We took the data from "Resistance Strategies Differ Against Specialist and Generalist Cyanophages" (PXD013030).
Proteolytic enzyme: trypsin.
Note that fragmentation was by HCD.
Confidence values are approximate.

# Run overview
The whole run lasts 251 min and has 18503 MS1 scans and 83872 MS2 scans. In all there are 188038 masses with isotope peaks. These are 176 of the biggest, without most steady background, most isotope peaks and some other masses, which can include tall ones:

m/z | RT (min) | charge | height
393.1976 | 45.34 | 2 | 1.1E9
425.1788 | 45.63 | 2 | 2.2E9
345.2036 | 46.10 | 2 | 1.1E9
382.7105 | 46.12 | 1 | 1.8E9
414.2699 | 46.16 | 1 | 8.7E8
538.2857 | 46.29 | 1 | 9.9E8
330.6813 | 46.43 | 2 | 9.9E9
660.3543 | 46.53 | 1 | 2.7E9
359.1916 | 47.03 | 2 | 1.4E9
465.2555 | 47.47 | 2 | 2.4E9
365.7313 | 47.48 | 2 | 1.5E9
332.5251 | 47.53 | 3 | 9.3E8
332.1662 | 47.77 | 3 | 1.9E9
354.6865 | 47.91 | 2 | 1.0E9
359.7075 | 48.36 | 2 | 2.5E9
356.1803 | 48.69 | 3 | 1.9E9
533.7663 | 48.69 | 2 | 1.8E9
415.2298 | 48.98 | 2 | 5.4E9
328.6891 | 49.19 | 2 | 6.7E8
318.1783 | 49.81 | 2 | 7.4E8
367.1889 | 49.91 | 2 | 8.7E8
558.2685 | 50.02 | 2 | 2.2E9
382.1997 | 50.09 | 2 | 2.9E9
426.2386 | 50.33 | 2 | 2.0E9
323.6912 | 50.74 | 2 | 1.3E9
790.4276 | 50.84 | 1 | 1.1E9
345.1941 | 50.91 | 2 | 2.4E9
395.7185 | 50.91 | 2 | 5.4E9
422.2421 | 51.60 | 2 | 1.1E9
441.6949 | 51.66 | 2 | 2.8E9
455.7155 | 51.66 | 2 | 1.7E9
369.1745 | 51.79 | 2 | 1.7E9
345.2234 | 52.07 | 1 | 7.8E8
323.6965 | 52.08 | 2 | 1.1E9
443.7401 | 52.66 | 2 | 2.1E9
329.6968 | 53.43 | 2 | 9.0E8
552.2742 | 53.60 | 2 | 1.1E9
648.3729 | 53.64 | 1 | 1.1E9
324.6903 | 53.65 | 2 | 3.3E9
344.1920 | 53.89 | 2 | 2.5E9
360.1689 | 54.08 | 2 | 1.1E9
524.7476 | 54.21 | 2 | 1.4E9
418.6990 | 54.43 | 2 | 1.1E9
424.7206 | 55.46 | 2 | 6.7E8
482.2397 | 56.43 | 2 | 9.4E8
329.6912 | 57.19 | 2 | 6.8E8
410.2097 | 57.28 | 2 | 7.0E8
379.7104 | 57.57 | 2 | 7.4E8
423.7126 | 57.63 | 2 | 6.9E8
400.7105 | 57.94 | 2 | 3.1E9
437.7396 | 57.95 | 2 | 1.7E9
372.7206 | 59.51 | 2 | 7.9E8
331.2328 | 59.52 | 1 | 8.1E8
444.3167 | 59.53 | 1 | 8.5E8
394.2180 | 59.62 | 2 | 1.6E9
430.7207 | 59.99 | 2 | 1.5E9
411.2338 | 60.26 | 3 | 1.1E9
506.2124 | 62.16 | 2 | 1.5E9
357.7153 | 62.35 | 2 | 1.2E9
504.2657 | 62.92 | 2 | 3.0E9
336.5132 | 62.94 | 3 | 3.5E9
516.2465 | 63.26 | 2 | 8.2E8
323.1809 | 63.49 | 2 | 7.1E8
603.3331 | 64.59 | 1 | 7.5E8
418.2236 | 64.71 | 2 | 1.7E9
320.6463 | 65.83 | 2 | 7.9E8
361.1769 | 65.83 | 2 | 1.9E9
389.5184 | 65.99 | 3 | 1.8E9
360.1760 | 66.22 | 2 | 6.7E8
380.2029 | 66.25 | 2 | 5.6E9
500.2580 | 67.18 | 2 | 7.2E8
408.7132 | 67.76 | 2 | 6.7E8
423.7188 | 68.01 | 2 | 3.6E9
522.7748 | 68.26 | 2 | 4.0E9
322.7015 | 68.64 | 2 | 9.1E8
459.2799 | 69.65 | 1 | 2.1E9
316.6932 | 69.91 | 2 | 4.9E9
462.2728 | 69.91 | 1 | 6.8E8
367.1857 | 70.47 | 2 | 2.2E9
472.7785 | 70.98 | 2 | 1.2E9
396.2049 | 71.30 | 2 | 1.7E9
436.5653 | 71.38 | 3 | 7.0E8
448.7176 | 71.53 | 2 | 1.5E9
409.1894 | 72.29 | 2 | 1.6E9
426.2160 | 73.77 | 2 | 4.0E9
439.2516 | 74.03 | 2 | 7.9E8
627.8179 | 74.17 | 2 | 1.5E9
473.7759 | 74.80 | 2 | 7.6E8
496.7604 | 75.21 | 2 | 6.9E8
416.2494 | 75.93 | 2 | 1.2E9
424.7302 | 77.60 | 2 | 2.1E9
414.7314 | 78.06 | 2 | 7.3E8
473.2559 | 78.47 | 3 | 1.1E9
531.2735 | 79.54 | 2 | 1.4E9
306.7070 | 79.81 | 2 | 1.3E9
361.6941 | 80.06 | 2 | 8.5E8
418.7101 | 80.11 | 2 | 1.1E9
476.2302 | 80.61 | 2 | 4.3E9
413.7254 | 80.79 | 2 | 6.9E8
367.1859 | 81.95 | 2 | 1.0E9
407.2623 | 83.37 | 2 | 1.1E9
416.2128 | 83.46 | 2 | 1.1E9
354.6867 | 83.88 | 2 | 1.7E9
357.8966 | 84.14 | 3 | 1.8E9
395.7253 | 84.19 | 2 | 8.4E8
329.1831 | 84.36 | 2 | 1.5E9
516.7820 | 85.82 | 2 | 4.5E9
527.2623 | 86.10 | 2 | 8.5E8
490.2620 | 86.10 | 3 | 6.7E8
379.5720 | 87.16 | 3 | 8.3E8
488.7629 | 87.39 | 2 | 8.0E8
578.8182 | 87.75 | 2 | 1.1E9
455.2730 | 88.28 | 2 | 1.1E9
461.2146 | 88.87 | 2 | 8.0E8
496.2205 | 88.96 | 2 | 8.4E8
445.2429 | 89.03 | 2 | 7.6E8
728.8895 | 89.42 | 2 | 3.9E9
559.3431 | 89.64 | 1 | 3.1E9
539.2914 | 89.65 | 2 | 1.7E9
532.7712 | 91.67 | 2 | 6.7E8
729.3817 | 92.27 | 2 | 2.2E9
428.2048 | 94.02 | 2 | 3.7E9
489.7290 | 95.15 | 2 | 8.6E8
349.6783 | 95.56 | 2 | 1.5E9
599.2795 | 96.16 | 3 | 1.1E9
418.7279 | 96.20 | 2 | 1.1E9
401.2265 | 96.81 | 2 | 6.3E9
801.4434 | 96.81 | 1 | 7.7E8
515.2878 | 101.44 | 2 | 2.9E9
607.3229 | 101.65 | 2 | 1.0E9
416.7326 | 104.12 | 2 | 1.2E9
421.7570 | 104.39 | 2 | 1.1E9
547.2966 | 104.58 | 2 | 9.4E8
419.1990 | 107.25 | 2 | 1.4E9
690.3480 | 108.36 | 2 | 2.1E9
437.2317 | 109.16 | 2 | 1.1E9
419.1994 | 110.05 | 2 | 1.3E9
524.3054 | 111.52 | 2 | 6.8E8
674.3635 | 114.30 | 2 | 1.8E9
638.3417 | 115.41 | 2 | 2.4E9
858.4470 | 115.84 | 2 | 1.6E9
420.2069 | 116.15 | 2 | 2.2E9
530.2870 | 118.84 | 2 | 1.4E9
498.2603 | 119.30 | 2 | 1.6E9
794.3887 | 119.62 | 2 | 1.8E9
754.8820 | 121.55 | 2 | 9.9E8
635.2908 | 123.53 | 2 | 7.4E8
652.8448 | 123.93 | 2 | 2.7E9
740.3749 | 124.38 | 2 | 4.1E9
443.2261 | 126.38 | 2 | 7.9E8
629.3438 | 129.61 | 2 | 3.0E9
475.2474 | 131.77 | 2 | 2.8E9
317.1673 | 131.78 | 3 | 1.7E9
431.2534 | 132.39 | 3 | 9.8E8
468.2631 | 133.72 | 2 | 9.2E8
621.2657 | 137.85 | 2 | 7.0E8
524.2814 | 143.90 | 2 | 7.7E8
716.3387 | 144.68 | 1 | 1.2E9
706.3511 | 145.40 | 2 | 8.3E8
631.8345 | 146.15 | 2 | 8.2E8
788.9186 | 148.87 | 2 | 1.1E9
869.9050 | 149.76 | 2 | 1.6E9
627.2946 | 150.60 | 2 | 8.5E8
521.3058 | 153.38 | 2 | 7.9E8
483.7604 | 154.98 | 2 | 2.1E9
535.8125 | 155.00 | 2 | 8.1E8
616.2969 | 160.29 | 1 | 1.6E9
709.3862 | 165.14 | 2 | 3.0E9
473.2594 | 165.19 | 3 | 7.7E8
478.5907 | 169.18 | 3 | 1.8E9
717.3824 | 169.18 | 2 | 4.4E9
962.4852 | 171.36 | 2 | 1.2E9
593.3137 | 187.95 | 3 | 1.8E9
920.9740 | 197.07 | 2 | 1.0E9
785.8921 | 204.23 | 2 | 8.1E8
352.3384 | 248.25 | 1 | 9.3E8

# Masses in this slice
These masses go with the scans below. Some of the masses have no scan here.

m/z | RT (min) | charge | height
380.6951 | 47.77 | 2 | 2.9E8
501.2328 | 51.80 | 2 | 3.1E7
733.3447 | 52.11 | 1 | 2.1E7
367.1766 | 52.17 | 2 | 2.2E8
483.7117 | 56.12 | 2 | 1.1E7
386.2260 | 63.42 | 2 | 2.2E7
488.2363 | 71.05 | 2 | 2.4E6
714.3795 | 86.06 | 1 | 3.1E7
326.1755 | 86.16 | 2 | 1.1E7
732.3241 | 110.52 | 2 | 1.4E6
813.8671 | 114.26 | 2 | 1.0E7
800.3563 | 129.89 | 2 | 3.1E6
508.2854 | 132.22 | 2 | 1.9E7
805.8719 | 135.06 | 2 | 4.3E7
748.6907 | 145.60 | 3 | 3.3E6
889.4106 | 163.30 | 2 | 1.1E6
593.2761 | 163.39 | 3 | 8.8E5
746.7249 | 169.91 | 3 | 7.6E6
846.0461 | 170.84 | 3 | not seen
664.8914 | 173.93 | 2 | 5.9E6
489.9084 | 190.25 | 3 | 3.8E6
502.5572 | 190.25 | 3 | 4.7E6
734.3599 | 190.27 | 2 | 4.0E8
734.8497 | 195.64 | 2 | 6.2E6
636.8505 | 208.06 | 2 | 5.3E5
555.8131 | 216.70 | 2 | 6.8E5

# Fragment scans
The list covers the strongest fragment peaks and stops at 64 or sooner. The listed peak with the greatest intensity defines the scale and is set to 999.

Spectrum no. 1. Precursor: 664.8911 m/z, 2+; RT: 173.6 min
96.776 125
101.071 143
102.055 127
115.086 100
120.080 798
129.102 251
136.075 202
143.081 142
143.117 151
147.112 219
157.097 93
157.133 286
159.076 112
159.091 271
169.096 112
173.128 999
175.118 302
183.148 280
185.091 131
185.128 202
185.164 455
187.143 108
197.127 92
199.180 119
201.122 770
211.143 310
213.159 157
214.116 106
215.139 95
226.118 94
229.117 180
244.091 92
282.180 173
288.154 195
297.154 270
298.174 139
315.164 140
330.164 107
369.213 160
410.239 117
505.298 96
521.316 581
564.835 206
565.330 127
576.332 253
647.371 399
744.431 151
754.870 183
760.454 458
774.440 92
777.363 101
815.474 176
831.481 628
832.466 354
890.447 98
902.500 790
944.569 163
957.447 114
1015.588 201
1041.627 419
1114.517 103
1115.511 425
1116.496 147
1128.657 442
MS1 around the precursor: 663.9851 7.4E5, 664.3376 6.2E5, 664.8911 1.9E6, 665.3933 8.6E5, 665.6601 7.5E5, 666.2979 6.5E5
Explained peaks:
| m/z | ion |
|---|---|
| 129.102 | y1-H2O |
| 147.112 | y1 |
| 173.128 | a2 |
| 201.122 | b2 |
| 282.180 | PLA internal |
| 288.154 | b3 |
| 298.174 | SPL internal |
| 369.213 | SPLA internal |
| 505.298 | y5 |
| 521.316 | y11 2+ |
| 564.835 | y12 2+ |
| 576.332 | y6 |
| 647.371 | y7 |
| 760.454 | y8 |
| 831.481 | y9 |
| 944.569 | y10 |
| 1041.627 | y11 |
| 1128.657 | y12 |
Likeliest peptide: TVSPLALAASSAIK, 0.99

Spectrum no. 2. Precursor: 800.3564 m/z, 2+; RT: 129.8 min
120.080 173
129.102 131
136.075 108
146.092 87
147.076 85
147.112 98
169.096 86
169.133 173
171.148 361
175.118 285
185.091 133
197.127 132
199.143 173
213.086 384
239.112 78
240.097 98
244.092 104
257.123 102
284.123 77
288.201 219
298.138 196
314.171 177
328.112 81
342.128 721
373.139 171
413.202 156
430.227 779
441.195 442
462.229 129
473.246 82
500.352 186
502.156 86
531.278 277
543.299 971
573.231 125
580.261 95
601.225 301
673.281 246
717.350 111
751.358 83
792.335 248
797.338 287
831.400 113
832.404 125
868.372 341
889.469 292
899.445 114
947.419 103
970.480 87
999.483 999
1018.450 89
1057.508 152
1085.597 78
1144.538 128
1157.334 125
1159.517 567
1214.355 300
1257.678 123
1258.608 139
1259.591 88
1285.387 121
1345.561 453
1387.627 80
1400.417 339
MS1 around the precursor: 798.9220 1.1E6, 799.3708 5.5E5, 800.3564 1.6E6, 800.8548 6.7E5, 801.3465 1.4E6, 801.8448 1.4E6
Explained peaks:
| m/z | ion |
|---|---|
| 129.102 | y1-H2O |
| 147.112 | y1 |
| 185.091 | a2 |
| 213.086 | b2 |
| 284.123 | PGE internal |
| 342.128 | b3 |
| 413.202 | y4-NH3 |
| 430.227 | y4 |
| 441.195 | b4 |
| 531.278 | y5 |
| 573.231 | a5 |
| 580.261 | y10 2+ |
| 601.225 | b5 |
| 717.350 | y6 |
| 831.400 | y7 |
| 999.483 | y9 |
| 1159.517 | y10 |
| 1387.627 | y12 |
Likeliest peptide: PDEVC(cam)PANWTPGEK, 0.99

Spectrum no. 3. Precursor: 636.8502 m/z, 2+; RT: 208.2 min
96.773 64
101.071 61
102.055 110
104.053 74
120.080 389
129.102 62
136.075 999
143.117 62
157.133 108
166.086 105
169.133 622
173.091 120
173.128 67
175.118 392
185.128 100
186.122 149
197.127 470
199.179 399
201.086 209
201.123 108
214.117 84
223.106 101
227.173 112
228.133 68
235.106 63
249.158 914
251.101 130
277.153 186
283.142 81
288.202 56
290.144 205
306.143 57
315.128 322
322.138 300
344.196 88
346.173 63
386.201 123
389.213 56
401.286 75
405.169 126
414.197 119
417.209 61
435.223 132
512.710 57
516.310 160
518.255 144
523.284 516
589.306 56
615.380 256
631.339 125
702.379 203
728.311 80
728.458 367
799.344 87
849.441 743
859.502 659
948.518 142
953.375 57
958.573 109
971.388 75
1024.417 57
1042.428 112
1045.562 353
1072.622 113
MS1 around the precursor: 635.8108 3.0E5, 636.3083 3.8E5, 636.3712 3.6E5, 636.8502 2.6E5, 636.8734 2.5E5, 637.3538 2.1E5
Explained peaks:
| m/z | ion |
|---|---|
| 102.055 | imm. E |
| 104.053 | imm. M |
| 173.091 | a2 |
| 175.118 | y1 |
| 201.086 | b2 |
| 288.202 | y2 |
| 315.128 | b3 |
| 344.196 | VMI internal |
| 386.201 | a4 |
| 401.286 | y3 |
| 414.197 | b4 |
| 516.310 | y4 |
| 615.380 | y5 |
| 728.458 | y6 |
| 859.502 | y7 |
| 958.573 | y8 |
| 1072.622 | y9 |
Likeliest peptide: AENVMIVDLLR, 0.99

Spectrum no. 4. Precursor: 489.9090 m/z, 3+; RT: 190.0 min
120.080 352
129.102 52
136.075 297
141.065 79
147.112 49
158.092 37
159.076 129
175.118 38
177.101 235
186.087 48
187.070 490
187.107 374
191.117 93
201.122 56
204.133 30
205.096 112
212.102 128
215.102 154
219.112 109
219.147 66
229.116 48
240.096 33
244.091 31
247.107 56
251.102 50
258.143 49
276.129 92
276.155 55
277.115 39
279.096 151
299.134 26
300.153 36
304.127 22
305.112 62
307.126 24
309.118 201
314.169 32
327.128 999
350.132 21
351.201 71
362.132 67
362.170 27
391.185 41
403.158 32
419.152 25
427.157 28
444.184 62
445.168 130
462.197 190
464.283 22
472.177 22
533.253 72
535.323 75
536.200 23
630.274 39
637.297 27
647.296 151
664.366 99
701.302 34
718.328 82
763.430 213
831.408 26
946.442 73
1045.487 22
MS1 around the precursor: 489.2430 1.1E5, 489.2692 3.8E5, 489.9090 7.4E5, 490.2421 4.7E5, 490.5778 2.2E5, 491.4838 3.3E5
Explained peaks:
| m/z | ion |
|---|---|
| 120.080 | imm. F |
| 129.102 | y1-H2O |
| 147.112 | y1 |
| 177.101 | a2 |
| 205.096 | b2 |
| 258.143 | y2-H2O |
| 276.129 | b3 |
| 276.155 | y2 |
| 300.153 | DLA internal |
| 362.170 | FVD internal |
| 391.185 | y3 |
| 533.253 | y5 |
| 630.274 | y6-NH3 |
| 637.297 | b6 |
| 647.296 | y6 |
| 701.302 | y7-NH3 |
| 718.328 | y7 |
| 831.408 | y8 |
| 946.442 | y9 |
Likeliest peptide: GFAFVDLANAADEK, 0.99

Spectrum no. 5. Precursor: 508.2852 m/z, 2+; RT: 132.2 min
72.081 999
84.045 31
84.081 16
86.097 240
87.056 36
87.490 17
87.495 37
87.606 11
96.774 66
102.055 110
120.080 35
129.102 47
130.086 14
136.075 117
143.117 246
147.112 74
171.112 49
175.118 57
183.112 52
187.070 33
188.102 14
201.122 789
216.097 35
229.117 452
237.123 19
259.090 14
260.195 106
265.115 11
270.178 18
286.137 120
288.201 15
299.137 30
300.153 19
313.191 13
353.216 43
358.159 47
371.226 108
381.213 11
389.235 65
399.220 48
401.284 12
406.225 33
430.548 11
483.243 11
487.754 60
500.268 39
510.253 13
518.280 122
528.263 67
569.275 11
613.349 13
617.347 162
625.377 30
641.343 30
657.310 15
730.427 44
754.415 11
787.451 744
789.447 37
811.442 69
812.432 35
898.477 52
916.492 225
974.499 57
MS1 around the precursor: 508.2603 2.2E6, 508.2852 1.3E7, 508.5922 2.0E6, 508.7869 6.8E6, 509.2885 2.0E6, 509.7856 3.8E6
Explained peaks:
| m/z | ion |
|---|---|
| 72.081 | imm. V |
| 84.045 | imm. E-H2O |
| 84.081 | imm. K-NH3 |
| 86.097 | imm. L/I |
| 102.055 | imm. E |
| 129.102 | y1-H2O |
| 130.086 | y1-NH3 |
| 143.117 | GL-CO internal |
| 147.112 | y1 |
| 171.112 | GL internal |
| 187.070 | EG internal |
| 201.122 | a2 |
| 229.117 | b2 |
| 259.090 | EE internal |
| 260.195 | y2 |
| 270.178 | GLV internal |
| 286.137 | b3 |
| 300.153 | EGL internal |
| 358.159 | VEE internal |
| 371.226 | y3-H2O |
| 381.213 | b4-H2O |
| 389.235 | y3 |
| 399.220 | b4 |
| 500.268 | y4-H2O |
| 518.280 | y4 |
| 617.347 | y5 |
| 730.427 | y6 |
| 787.451 | y7 |
| 898.477 | y8-H2O |
| 916.492 | y8 |
Likeliest peptide: VEGLVEELK, 0.99

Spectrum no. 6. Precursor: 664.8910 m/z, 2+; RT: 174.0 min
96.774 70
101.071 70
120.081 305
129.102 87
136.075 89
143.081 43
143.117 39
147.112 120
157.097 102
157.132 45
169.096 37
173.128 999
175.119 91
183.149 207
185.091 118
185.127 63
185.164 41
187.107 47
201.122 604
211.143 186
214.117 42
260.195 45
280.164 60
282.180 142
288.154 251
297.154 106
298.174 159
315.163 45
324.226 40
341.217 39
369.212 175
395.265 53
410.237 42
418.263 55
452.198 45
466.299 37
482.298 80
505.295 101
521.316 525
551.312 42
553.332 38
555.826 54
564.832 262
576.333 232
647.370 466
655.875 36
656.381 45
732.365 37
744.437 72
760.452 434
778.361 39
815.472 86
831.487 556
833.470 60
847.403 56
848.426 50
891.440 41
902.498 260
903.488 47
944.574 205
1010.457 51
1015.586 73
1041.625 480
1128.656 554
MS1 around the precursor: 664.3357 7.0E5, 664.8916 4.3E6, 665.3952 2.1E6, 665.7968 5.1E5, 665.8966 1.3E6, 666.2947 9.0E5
Same precursor as scan 1 and at about the same time. The peaks in common include that scan's y7, y8, y9, y10, y11, y11 2+, y12 and y12 2+.
Explained peaks:
| m/z | ion |
|---|---|
| 129.102 | y1-H2O |
| 143.081 | AA internal |
| 147.112 | y1 |
| 157.097 | SP-CO internal |
| 157.132 | LA-CO internal |
| 169.096 | VS-H2O internal |
| 173.128 | a2 |
| 183.149 | PL-CO internal |
| 185.091 | SP internal |
| 185.127 | LA internal |
| 187.107 | VS internal |
| 201.122 | b2 |
| 211.143 | PL internal |
| 260.195 | y2 |
| 280.164 | SPL-H2O internal |
| 282.180 | PLA internal |
| 288.154 | b3 |
| 298.174 | SPL internal |
| 369.212 | SPLA internal |
| 395.265 | PLAL internal |
| 418.263 | y4 |
| 466.299 | PLALA internal |
| 505.295 | y5 |
| 521.316 | y11 2+ |
| 551.312 | b6-H2O |
| 555.826 | y12-H2O 2+ |
| 564.832 | y12 2+ |
| 576.333 | y6 |
| 647.370 | y7 |
| 656.381 | parent-NH3 2+ |
| 760.452 | y8 |
| 831.487 | y9 |
| 944.574 | y10 |
| 1041.625 | y11 |
| 1128.656 | y12 |
Likeliest peptide: TVSPLALAASSAIK, 0.99

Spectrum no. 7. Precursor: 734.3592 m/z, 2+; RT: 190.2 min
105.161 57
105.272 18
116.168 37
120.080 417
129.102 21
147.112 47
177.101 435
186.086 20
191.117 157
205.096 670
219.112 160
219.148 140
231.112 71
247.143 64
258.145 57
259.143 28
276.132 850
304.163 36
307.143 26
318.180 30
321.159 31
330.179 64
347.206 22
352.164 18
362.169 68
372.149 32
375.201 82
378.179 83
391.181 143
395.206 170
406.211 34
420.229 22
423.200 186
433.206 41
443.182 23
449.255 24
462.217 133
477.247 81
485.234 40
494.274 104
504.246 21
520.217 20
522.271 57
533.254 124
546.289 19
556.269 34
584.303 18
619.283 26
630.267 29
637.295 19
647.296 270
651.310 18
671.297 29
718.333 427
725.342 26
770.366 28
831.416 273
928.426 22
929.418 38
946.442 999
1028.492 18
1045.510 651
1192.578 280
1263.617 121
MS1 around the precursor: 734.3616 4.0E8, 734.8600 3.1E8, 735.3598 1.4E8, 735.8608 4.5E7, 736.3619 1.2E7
The same neutral mass as scan 4, at another charge and at about the same time. Shared peaks include that scan's b6, y1, y3, y5, y6, y7, y8 and y9.
Explained peaks:
| m/z | ion |
|---|---|
| 120.080 | imm. F |
| 129.102 | y1-H2O |
| 147.112 | y1 |
| 177.101 | a2 |
| 186.086 | AN internal |
| 191.117 | FA-CO internal |
| 205.096 | b2 |
| 219.112 | FA internal |
| 219.148 | FV-CO internal |
| 247.143 | FV internal |
| 258.145 | y2-H2O |
| 276.132 | b3 |
| 318.180 | AFV internal |
| 362.169 | FVD internal |
| 372.149 | NAAD internal |
| 391.181 | y3 |
| 395.206 | a4 |
| 423.200 | b4 |
| 433.206 | AFVD internal |
| 462.217 | y4 |
| 494.274 | a5 |
| 522.271 | b5 |
| 533.254 | y5 |
| 619.283 | b6-H2O |
| 630.267 | y6-NH3 |
| 637.295 | b6 |
| 647.296 | y6 |
| 718.333 | y7 |
| 831.416 | y8 |
| 928.426 | y9-H2O |
| 929.418 | y9-NH3 |
| 946.442 | y9 |
| 1028.492 | y10-NH3 |
| 1045.510 | y10 |
| 1263.617 | y12 |
Likeliest peptide: GFAFVDLANAADEK, 0.99

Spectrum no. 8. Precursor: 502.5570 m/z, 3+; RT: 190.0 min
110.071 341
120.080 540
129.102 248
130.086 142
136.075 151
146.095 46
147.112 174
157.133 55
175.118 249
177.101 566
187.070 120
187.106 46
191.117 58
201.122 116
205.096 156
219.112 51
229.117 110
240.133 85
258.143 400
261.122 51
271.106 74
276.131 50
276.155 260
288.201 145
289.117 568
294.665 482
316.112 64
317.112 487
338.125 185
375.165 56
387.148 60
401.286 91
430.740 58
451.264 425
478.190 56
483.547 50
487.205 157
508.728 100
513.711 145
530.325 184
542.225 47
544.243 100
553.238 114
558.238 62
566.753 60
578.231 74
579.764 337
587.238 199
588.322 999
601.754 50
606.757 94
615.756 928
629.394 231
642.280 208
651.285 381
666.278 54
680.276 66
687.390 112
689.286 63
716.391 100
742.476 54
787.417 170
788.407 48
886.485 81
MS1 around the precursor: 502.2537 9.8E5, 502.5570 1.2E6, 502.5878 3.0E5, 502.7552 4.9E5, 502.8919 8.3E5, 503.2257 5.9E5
Explained peaks:
| m/z | ion |
|---|---|
| 120.080 | imm. F |
| 129.102 | y1-H2O |
| 130.086 | y1-NH3 |
| 147.112 | y1 |
| 177.101 | a2 |
| 205.096 | b2 |
| 258.143 | y2-H2O |
| 276.131 | b3 |
| 276.155 | y2 |
| 316.112 | ADE internal |
| 387.148 | AADE internal |
| 483.547 | y13 3+ |
| 542.225 | y10 2+ |
| 606.757 | y11-H2O 2+ |
| 642.280 | y12-H2O 2+ |
| 651.285 | y12 2+ |
Likeliest peptide: GFAFVDLANAADEK and a calcium ion in place of two protons (+37.947 Da), position not fixed by the fragments, 0.40; else other, 0.60

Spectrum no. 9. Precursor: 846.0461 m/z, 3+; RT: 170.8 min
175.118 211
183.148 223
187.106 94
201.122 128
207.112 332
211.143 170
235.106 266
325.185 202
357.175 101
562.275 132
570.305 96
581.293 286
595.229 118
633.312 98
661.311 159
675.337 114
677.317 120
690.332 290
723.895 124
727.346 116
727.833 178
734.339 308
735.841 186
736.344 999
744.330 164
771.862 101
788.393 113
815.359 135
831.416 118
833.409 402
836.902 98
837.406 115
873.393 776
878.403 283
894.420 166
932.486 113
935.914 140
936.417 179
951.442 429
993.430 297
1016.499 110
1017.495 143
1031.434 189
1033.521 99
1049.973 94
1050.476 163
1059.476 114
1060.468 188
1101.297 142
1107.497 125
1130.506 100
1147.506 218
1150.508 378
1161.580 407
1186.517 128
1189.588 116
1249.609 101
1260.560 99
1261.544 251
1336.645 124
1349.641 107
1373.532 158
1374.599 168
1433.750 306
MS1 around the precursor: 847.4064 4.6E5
Explained peaks:
| m/z | ion |
|---|---|
| 175.118 | y1 |
| 207.112 | a2 |
| 235.106 | b2 |
| 325.185 | PLGG internal |
| 562.275 | y5 |
| 581.293 | y12 2+ |
| 633.312 | y6 |
| 690.332 | y7 |
| 837.406 | y8 |
| 878.403 | y18 2+ |
| 894.420 | y9 |
| 935.914 | y19 2+ |
| 936.417 | y19 2+ M+1 |
| 951.442 | y10 |
| 993.430 | y20 2+ |
| 1049.973 | y21 2+ |
| 1050.476 | y21 2+ M+1 |
| 1150.508 | y23 2+ |
| 1161.580 | y12 |
| 1349.641 | y14 |
| 1373.532 | b13 |
Likeliest peptide: YASNLDDGPDHGMPLGGFGAGC(cam)LGR with an M+2 precursor, 0.99

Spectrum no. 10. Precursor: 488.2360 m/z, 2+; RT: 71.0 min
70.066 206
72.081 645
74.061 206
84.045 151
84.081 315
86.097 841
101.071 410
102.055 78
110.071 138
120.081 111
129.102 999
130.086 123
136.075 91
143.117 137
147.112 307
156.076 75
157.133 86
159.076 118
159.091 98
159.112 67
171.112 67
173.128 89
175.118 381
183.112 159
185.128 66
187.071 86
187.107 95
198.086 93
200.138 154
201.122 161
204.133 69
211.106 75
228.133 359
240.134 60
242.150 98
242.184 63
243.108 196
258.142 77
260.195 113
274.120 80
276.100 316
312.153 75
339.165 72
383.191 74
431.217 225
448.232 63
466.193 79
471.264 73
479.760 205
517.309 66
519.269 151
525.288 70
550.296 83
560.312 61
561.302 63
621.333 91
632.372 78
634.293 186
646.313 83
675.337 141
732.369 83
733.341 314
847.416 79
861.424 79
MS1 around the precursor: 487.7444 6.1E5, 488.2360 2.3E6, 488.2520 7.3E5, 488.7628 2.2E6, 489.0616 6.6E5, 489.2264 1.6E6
Explained peaks:
| m/z | ion |
|---|---|
| 72.081 | imm. V |
| 101.071 | a1 |
| 175.118 | y1 |
| 243.108 | b2 |
| 448.232 | y4 |
| 519.269 | y5 |
| 634.293 | y6 |
Likeliest peptide: (cam)-ANVDAAMAR, 0.70; else other, 0.30

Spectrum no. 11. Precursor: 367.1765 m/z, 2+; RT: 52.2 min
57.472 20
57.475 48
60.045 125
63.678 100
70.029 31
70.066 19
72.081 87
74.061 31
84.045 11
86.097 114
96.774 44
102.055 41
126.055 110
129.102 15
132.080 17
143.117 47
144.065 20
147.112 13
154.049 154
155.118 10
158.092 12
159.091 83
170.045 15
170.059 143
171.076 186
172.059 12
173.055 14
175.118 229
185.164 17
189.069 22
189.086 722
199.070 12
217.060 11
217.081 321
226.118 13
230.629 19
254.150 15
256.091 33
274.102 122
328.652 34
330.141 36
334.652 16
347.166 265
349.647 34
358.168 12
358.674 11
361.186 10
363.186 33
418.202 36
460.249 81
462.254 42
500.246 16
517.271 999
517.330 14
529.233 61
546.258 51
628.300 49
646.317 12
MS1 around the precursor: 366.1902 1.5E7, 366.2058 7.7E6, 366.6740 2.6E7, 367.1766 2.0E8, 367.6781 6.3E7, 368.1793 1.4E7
Explained peaks:
| m/z | ion |
|---|---|
| 60.045 | a1 |
| 84.045 | imm. E-H2O |
| 86.097 | imm. L/I |
| 102.055 | imm. E |
| 158.092 | y1-NH3 |
| 173.055 | GD internal |
| 175.118 | y1 |
| 189.086 | a2 |
| 199.070 | b2-H2O |
| 217.081 | b2 |
| 230.629 | y4 2+ |
| 256.091 | b3-H2O |
| 274.102 | b3 |
| 330.141 | y3-NH3 |
| 347.166 | y3 |
| 358.168 | parent-H2O 2+ |
| 460.249 | y4 |
| 500.246 | y5-NH3 |
| 517.271 | y5 |
| 628.300 | y6-H2O |
| 646.317 | y6 |
Likeliest peptide: SEGLGDR, 0.99

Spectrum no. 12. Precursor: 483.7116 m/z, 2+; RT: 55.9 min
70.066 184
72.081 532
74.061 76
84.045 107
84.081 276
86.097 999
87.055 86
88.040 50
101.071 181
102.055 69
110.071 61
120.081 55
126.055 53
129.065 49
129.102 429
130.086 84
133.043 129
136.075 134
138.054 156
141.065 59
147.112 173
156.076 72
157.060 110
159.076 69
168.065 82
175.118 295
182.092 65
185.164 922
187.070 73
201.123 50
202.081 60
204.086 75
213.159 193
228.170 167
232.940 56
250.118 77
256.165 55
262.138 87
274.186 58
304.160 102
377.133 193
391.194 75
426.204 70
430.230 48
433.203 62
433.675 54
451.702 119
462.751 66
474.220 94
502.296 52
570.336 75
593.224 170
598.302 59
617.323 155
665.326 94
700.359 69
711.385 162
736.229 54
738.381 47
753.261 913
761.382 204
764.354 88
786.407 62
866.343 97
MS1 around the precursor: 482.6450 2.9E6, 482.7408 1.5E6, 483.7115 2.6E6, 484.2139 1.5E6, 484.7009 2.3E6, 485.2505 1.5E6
Explained peaks:
| m/z | ion |
|---|---|
| 72.081 | imm. V |
| 84.045 | imm. E-H2O |
| 86.097 | imm. L/I |
| 102.055 | imm. E |
| 133.043 | imm. C(cam) |
| 175.118 | y1 |
| 185.164 | a2 |
| 213.159 | b2 |
| 304.160 | y2 |
| 377.133 | y5 2+ |
| 433.203 | y3 |
| 433.675 | y6 2+ |
| 736.229 | y5-NH3 |
| 753.261 | y5 |
| 866.343 | y6 |
Likeliest peptide: VIC(cam)C(cam)EER with an M+1 precursor, 0.99

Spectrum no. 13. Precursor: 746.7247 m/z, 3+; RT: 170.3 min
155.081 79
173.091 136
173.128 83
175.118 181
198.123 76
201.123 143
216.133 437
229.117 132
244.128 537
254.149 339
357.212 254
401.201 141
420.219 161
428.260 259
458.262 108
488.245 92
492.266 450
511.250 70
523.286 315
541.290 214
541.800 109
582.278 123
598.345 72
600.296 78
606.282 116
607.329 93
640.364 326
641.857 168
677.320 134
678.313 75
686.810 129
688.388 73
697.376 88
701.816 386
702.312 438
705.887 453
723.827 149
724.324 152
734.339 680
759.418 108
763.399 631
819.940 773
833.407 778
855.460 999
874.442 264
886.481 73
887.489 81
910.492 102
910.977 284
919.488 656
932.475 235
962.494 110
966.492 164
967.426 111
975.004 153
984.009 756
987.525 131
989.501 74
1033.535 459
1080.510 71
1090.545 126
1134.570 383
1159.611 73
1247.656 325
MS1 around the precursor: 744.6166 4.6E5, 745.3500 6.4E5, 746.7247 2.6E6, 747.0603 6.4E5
Explained peaks:
| m/z | ion |
|---|---|
| 155.081 | b2-H2O |
| 173.091 | b2 |
| 173.128 | TV-CO internal |
| 175.118 | y1 |
| 201.123 | TV internal |
| 229.117 | VE internal |
| 244.128 | y4-NH3 2+ |
| 254.149 | b3-H2O |
| 401.201 | b4 |
| 492.266 | y8 2+ |
| 511.250 | b5-H2O |
| 541.800 | y9 2+ |
| 598.345 | y10 2+ |
| 600.296 | b6 |
| 641.857 | y11 2+ |
| 697.376 | y12-NH3 2+ |
| 705.887 | y12 2+ |
| 763.399 | y13 2+ |
| 819.940 | y14 2+ |
| 855.460 | y15 2+ |
| 910.492 | y16-H2O 2+ |
| 910.977 | y16-NH3 2+ |
| 919.488 | y16 2+ |
| 932.475 | b17 2+ |
| 966.492 | y8-NH3 |
| 975.004 | y17-H2O 2+ |
| 984.009 | y17 2+ |
| 1033.535 | y18 2+ |
Likeliest peptide: ATVEQALDQSLVPERPESLR, 0.99

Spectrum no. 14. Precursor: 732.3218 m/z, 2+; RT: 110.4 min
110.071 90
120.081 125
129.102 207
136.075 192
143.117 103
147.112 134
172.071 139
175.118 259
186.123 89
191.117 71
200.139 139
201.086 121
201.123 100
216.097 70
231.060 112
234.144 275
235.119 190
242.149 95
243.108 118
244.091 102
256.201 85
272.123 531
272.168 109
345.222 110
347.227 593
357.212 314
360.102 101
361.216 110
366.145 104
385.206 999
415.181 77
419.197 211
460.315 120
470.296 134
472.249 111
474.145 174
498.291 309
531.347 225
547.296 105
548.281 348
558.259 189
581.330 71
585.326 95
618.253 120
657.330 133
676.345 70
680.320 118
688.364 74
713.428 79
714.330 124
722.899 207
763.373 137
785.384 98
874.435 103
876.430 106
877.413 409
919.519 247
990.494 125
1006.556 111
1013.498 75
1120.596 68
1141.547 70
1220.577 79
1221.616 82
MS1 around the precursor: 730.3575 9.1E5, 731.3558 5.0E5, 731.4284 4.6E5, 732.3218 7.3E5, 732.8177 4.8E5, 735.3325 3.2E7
Explained peaks:
| m/z | ion |
|---|---|
| 120.081 | imm. F |
| 175.118 | y1 |
| 231.060 | b2 |
| 360.102 | b3 |
| 474.145 | b4 |
| 548.281 | y4 |
| 676.345 | y5 |
| 763.373 | y6 |
| 877.413 | y7 |
| 990.494 | y8 |
Likeliest peptide: DDENINSQPFQ(deam)R, 0.75; else DDENINSQ(deam)PFQR, 0.20
The fragments leave the site open.

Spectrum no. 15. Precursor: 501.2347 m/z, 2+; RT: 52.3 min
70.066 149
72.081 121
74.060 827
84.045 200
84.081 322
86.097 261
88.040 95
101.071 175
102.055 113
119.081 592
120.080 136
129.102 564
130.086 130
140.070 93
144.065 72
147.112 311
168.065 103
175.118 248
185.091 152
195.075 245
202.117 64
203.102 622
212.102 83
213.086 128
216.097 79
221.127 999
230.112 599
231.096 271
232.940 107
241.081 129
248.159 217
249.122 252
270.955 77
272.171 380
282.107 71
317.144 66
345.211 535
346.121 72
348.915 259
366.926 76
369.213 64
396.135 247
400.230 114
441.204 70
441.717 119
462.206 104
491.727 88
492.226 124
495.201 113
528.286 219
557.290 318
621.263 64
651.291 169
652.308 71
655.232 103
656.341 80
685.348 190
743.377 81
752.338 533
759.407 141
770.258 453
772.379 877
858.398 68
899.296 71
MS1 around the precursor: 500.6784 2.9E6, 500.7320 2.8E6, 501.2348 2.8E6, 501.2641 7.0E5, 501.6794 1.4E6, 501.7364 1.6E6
Explained peaks:
| m/z | ion |
|---|---|
| 70.066 | imm. P |
| 74.060 | imm. T |
| 84.045 | imm. Q-NH3 |
| 88.040 | imm. D |
| 101.071 | imm. Q |
| 144.065 | b1 |
| 175.118 | y1 |
| 231.096 | a2 |
| 241.081 | b2-H2O |
| 272.171 | y2 |
| 346.121 | b3 |
| 400.230 | y3 |
| 492.226 | parent-H2O 2+ |
| 528.286 | y4 |
| 656.341 | y5 |
| 743.377 | y6 |
| 858.398 | y7 |
Likeliest peptide: (ac)-TDSQQQPR, 0.90

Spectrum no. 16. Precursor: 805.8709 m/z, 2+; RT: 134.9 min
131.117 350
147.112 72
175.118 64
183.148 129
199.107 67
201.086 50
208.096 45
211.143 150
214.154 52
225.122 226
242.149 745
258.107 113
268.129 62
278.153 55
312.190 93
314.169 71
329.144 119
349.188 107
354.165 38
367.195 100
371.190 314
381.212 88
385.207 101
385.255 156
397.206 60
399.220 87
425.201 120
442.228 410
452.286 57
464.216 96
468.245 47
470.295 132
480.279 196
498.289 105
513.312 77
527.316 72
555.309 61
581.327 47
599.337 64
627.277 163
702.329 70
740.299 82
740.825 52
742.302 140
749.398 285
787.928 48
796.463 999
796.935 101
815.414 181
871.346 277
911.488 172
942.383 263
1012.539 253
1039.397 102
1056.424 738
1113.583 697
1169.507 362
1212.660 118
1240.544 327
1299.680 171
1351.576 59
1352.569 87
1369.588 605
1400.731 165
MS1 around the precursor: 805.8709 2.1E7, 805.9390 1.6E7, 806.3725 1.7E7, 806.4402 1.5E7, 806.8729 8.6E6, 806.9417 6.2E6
Explained peaks:
| m/z | ion |
|---|---|
| 147.112 | y1 |
| 201.086 | EA internal |
| 214.154 | a2 |
| 225.122 | b2-NH3 |
| 242.149 | b2 |
| 258.107 | QE internal |
| 278.153 | y2 |
| 314.169 | EAI internal |
| 329.144 | QEA internal |
| 349.188 | y3 |
| 354.165 | b3-NH3 |
| 371.190 | b3 |
| 425.201 | b4-NH3 |
| 442.228 | b4 |
| 464.216 | y4 |
| 527.316 | a5 |
| 555.309 | b5 |
| 627.277 | y5 |
| 742.302 | y6 |
| 871.346 | y7 |
| 942.383 | y8 |
| 1039.397 | y9-NH3 |
| 1056.424 | y9 |
| 1169.507 | y10 |
| 1240.544 | y11 |
| 1351.576 | y12-H2O |
| 1352.569 | y12-NH3 |
| 1369.588 | y12 |
Likeliest peptide: LQEAINAEDYDAMK, 0.99
Another precursor seems to contribute: LPTSVTTDPSVQPLR (2+, m/z 805.94): y1 175.118, b2 211.143, b3 312.190, y3 385.255, b4 399.220, b5 498.289, y4 513.312, b6 599.337, y7 796.463, b8 815.414, y8 911.488, y9 1012.539, y10 1113.583, y11 1212.660, y12 1299.680, y13 1400.731

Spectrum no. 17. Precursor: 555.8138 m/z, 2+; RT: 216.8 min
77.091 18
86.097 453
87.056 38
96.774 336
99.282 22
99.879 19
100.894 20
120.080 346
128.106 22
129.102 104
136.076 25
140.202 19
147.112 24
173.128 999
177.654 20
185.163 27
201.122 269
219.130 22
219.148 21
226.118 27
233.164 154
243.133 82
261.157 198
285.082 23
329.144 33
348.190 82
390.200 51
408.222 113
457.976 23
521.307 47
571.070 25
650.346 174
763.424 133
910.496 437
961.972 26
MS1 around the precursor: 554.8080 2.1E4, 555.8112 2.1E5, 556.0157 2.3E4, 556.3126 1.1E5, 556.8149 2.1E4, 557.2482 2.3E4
Explained peaks:
| m/z | ion |
|---|---|
| 86.097 | imm. L/I |
| 87.056 | imm. N |
| 120.080 | imm. F |
| 129.102 | y1-H2O |
| 147.112 | y1 |
| 173.128 | a2 |
| 201.122 | b2 |
| 243.133 | LE internal |
| 261.157 | y2 |
| 348.190 | b3 |
| 390.200 | FLE internal |
| 408.222 | y3 |
| 521.307 | y4 |
| 650.346 | y5 |
| 763.424 | y6 |
| 910.496 | y7 |
Likeliest peptide: SIFLELFNK, 0.99

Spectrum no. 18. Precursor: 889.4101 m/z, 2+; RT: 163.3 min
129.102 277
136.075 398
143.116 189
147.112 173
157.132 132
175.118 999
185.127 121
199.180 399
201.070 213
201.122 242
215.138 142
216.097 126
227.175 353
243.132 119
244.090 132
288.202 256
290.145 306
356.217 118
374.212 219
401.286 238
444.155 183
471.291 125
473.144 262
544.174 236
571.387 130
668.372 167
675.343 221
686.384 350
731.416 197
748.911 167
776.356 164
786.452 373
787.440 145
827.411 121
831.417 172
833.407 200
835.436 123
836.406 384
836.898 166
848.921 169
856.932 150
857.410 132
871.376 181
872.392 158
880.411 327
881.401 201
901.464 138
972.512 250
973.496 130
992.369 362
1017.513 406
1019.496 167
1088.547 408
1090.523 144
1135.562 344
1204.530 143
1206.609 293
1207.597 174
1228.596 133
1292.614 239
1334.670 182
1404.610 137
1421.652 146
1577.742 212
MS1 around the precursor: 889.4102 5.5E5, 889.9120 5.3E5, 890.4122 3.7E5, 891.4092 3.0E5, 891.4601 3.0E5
Explained peaks:
| m/z | ion |
|---|---|
| 136.075 | imm. Y |
| 175.118 | y1 |
| 201.070 | b2-H2O |
| 374.212 | y3 |
| 444.155 | b4 |
| 786.452 | y7 |
| 857.410 | parent-CH4SO 2+ |
| 880.411 | parent-H2O 2+ |
| 901.464 | y8 |
| 972.512 | y9 |
| 992.369 | b10 |
| 1135.562 | y10 |
| 1204.530 | b12 |
| 1206.609 | y11 |
| 1334.670 | y13 |
| 1404.610 | b14 |
Likeliest peptide: M(ox)ANE(-h2o)GAAYADVLAEAQR, 0.50; else other, 0.50

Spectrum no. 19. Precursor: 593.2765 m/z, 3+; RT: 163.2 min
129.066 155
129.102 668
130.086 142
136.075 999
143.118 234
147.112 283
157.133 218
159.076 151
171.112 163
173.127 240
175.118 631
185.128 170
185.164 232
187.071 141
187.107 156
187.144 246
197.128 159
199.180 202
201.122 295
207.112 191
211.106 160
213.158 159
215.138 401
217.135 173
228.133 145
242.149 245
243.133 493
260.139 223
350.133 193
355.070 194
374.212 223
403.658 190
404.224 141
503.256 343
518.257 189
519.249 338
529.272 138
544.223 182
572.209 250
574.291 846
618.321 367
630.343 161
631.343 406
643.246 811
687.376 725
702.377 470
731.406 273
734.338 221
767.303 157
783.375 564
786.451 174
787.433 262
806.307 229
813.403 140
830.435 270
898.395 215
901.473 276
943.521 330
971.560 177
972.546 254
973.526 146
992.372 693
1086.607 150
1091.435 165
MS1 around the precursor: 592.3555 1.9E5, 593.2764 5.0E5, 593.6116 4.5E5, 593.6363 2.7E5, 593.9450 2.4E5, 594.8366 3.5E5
Explained peaks:
| m/z | ion |
|---|---|
| 136.075 | imm. Y |
| 175.118 | y1 |
| 350.133 | YAD internal |
| 374.212 | y3 |
| 503.256 | y4 |
| 572.209 | b6 |
| 574.291 | y5 |
| 643.246 | b7 |
| 687.376 | y6 |
| 786.451 | y7 |
| 806.307 | b8 |
| 901.473 | y8 |
| 992.372 | b10 |
| 1091.435 | b11 |
Likeliest peptide: M(ox)ANE(-h2o)GAAYADVLAEAQR, 0.80; else other, 0.20

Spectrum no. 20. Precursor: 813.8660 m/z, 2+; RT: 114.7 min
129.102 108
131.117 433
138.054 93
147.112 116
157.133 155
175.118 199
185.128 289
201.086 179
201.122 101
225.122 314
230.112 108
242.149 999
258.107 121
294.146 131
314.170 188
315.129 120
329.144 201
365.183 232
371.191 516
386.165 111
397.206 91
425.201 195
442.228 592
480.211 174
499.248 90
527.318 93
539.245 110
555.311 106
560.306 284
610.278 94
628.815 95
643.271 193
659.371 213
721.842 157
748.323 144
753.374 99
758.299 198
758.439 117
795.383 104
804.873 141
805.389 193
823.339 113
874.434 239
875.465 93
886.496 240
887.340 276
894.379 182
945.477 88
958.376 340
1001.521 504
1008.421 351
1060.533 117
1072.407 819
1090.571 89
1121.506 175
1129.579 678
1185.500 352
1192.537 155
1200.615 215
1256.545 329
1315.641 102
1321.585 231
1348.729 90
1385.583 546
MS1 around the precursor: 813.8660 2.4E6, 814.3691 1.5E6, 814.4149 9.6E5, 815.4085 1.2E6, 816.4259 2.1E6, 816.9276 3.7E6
Against scan 16, this peptide measures about 15.99 Da heavier. Shared peaks include that scan's b2, b3, b4, b5 and y1. Shifted by that mass: scan 16's y2 to 294.146, y3 to 365.183, y4 to 480.211, y5 to 643.271, y6 to 758.299.
Explained peaks:
| m/z | ion |
|---|---|
| 129.102 | y1-H2O |
| 147.112 | y1 |
| 157.133 | AI-CO internal |
| 185.128 | AI internal |
| 201.086 | EA internal |
| 225.122 | b2-NH3 |
| 230.112 | QE-CO internal |
| 242.149 | b2 |
| 258.107 | QE internal |
| 294.146 | y2 |
| 314.170 | EAI internal |
| 315.129 | NAE internal |
| 329.144 | QEA internal |
| 365.183 | y3 |
| 371.191 | b3 |
| 425.201 | b4-NH3 |
| 442.228 | b4 |
| 480.211 | y4 |
| 527.318 | a5 |
| 555.311 | b5 |
| 643.271 | y5 |
| 748.323 | y13-H2O 2+ |
| 758.299 | y6 |
| 823.339 | y7-CH4SO |
| 887.340 | y7 |
| 894.379 | y8-CH4SO |
| 958.376 | y8 |
| 1008.421 | y9-CH4SO |
| 1121.506 | y10-CH4SO |
| 1185.500 | y10 |
| 1192.537 | y11-CH4SO |
| 1256.545 | y11 |
| 1321.585 | y12-CH4SO |
| 1385.583 | y12 |
Likeliest peptide: LQEAINAEDYDAM(ox)K, 0.99

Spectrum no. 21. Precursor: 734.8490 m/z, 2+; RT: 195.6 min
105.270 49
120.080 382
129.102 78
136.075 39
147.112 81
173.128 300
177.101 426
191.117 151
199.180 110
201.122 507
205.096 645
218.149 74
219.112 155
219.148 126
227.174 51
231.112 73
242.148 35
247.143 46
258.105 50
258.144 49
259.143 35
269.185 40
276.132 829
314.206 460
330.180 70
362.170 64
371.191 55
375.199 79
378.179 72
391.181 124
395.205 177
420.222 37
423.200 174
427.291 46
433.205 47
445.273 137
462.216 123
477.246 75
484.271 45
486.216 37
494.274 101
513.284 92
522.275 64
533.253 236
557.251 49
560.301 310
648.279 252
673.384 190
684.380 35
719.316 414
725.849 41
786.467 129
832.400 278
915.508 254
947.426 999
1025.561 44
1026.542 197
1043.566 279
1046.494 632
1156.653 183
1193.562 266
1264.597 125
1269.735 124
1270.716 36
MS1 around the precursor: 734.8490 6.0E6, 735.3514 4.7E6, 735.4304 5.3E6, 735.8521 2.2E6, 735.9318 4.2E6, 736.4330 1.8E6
Compared with scan 4, this peptide measures about 0.98 Da heavier. The peaks in common include scan 4's b2, b3, y1, y3 and y5. Shifted by that mass: that scan's y6 to 648.279, y7 to 719.316, y8 to 832.400, y9 to 947.426.
Explained peaks:
| m/z | ion |
|---|---|
| 120.080 | imm. F |
| 129.102 | y1-H2O |
| 147.112 | y1 |
| 177.101 | a2 |
| 191.117 | FA-CO internal |
| 205.096 | b2 |
| 219.112 | FA internal |
| 219.148 | FV-CO internal |
| 247.143 | FV internal |
| 258.105 | AN(deam)A internal |
| 258.144 | y2-H2O |
| 276.132 | b3 |
| 362.170 | FVD internal |
| 371.191 | LAN(deam)A internal |
| 391.181 | y3 |
| 395.205 | a4 |
| 423.200 | b4 |
| 433.205 | AFVD internal |
| 462.216 | y4 |
| 533.253 | y5 |
| 648.279 | y6 |
| 719.316 | y7 |
| 725.849 | parent-H2O 2+ |
| 832.400 | y8 |
| 947.426 | y9 |
| 1046.494 | y10 |
| 1264.597 | y12 |
Likeliest peptide: GFAFVDLAN(deam)AADEK, 0.99

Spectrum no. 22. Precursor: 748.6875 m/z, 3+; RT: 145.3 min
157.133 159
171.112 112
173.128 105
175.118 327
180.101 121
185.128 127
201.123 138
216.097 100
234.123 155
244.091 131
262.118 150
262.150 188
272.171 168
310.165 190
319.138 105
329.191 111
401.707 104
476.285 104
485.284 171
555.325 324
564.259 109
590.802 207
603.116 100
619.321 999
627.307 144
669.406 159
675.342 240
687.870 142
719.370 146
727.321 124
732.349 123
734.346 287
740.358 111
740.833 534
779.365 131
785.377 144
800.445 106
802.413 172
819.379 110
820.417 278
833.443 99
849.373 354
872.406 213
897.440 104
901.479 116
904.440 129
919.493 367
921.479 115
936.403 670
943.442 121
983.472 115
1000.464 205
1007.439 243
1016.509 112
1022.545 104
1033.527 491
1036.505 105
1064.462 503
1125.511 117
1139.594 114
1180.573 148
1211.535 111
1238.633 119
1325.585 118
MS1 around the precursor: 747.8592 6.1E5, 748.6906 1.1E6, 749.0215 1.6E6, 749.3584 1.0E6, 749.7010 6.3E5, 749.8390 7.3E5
Explained peaks:
| m/z | ion |
|---|---|
| 173.128 | TV-CO internal |
| 175.118 | y1 |
| 201.123 | TV internal |
| 216.097 | GAS internal |
| 234.123 | NF-CO internal |
| 244.091 | DQ internal |
| 262.118 | NF internal |
| 262.150 | y2 |
| 310.165 | y5 2+ |
| 319.138 | NFG internal |
| 401.707 | b7-H2O 2+ |
| 476.285 | b4 |
| 555.325 | y5-CH4SO |
| 590.802 | b10 2+ |
| 619.321 | y5 |
| 719.370 | b6 |
| 734.346 | y6 |
| 785.377 | y7-CH4SO |
| 802.413 | b7-H2O |
| 820.417 | b7 |
| 849.373 | y7 |
| 872.406 | y8-CH4SO |
| 901.479 | b8-H2O |
| 919.493 | b8 |
| 936.403 | y8 |
| 943.442 | y9-CH4SO |
| 1000.464 | y10-CH4SO |
| 1007.439 | y9 |
| 1016.509 | b9-NH3 |
| 1033.527 | b9 |
| 1064.462 | y10 |
| 1211.535 | y11 |
| 1325.585 | y12 |
Likeliest peptide: KAYLDQTVNFGASDDPM(ox)ISR, 0.99

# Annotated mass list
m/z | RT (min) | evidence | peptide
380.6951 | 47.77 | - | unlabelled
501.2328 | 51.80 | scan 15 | (ac)-TDSQQQPR
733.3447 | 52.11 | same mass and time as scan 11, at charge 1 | SEGLGDR
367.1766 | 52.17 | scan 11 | SEGLGDR
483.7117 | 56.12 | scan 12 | VIC(cam)C(cam)EER with an M+1 precursor
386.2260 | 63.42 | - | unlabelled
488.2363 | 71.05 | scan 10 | (cam)-ANVDAAMAR (uncertain)
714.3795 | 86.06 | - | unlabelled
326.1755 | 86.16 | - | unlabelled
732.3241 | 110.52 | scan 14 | DDENINSQPFQ(deam)R (site uncertain)
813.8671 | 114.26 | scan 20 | LQEAINAEDYDAM(ox)K
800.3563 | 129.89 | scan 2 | PDEVC(cam)PANWTPGEK
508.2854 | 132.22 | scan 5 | VEGLVEELK
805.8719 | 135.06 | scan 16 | LQEAINAEDYDAMK
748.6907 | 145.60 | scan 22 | KAYLDQTVNFGASDDPM(ox)ISR
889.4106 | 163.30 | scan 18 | M(ox)ANE(-h2o)GAAYADVLAEAQR (uncertain)
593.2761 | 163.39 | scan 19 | M(ox)ANE(-h2o)GAAYADVLAEAQR (uncertain)
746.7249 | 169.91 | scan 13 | ATVEQALDQSLVPERPESLR
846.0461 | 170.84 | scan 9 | YASNLDDGPDHGMPLGGFGAGC(cam)LGR with an M+2 precursor
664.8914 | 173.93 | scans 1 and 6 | TVSPLALAASSAIK
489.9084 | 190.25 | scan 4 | GFAFVDLANAADEK
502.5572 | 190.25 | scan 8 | GFAFVDLANAADEK + a calcium ion in place of two protons (+37.947 Da) (site open) (only a guess)
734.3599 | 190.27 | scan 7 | GFAFVDLANAADEK
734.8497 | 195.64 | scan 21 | GFAFVDLAN(deam)AADEK
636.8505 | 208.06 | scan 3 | AENVMIVDLLR
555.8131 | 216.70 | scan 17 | SIFLELFNK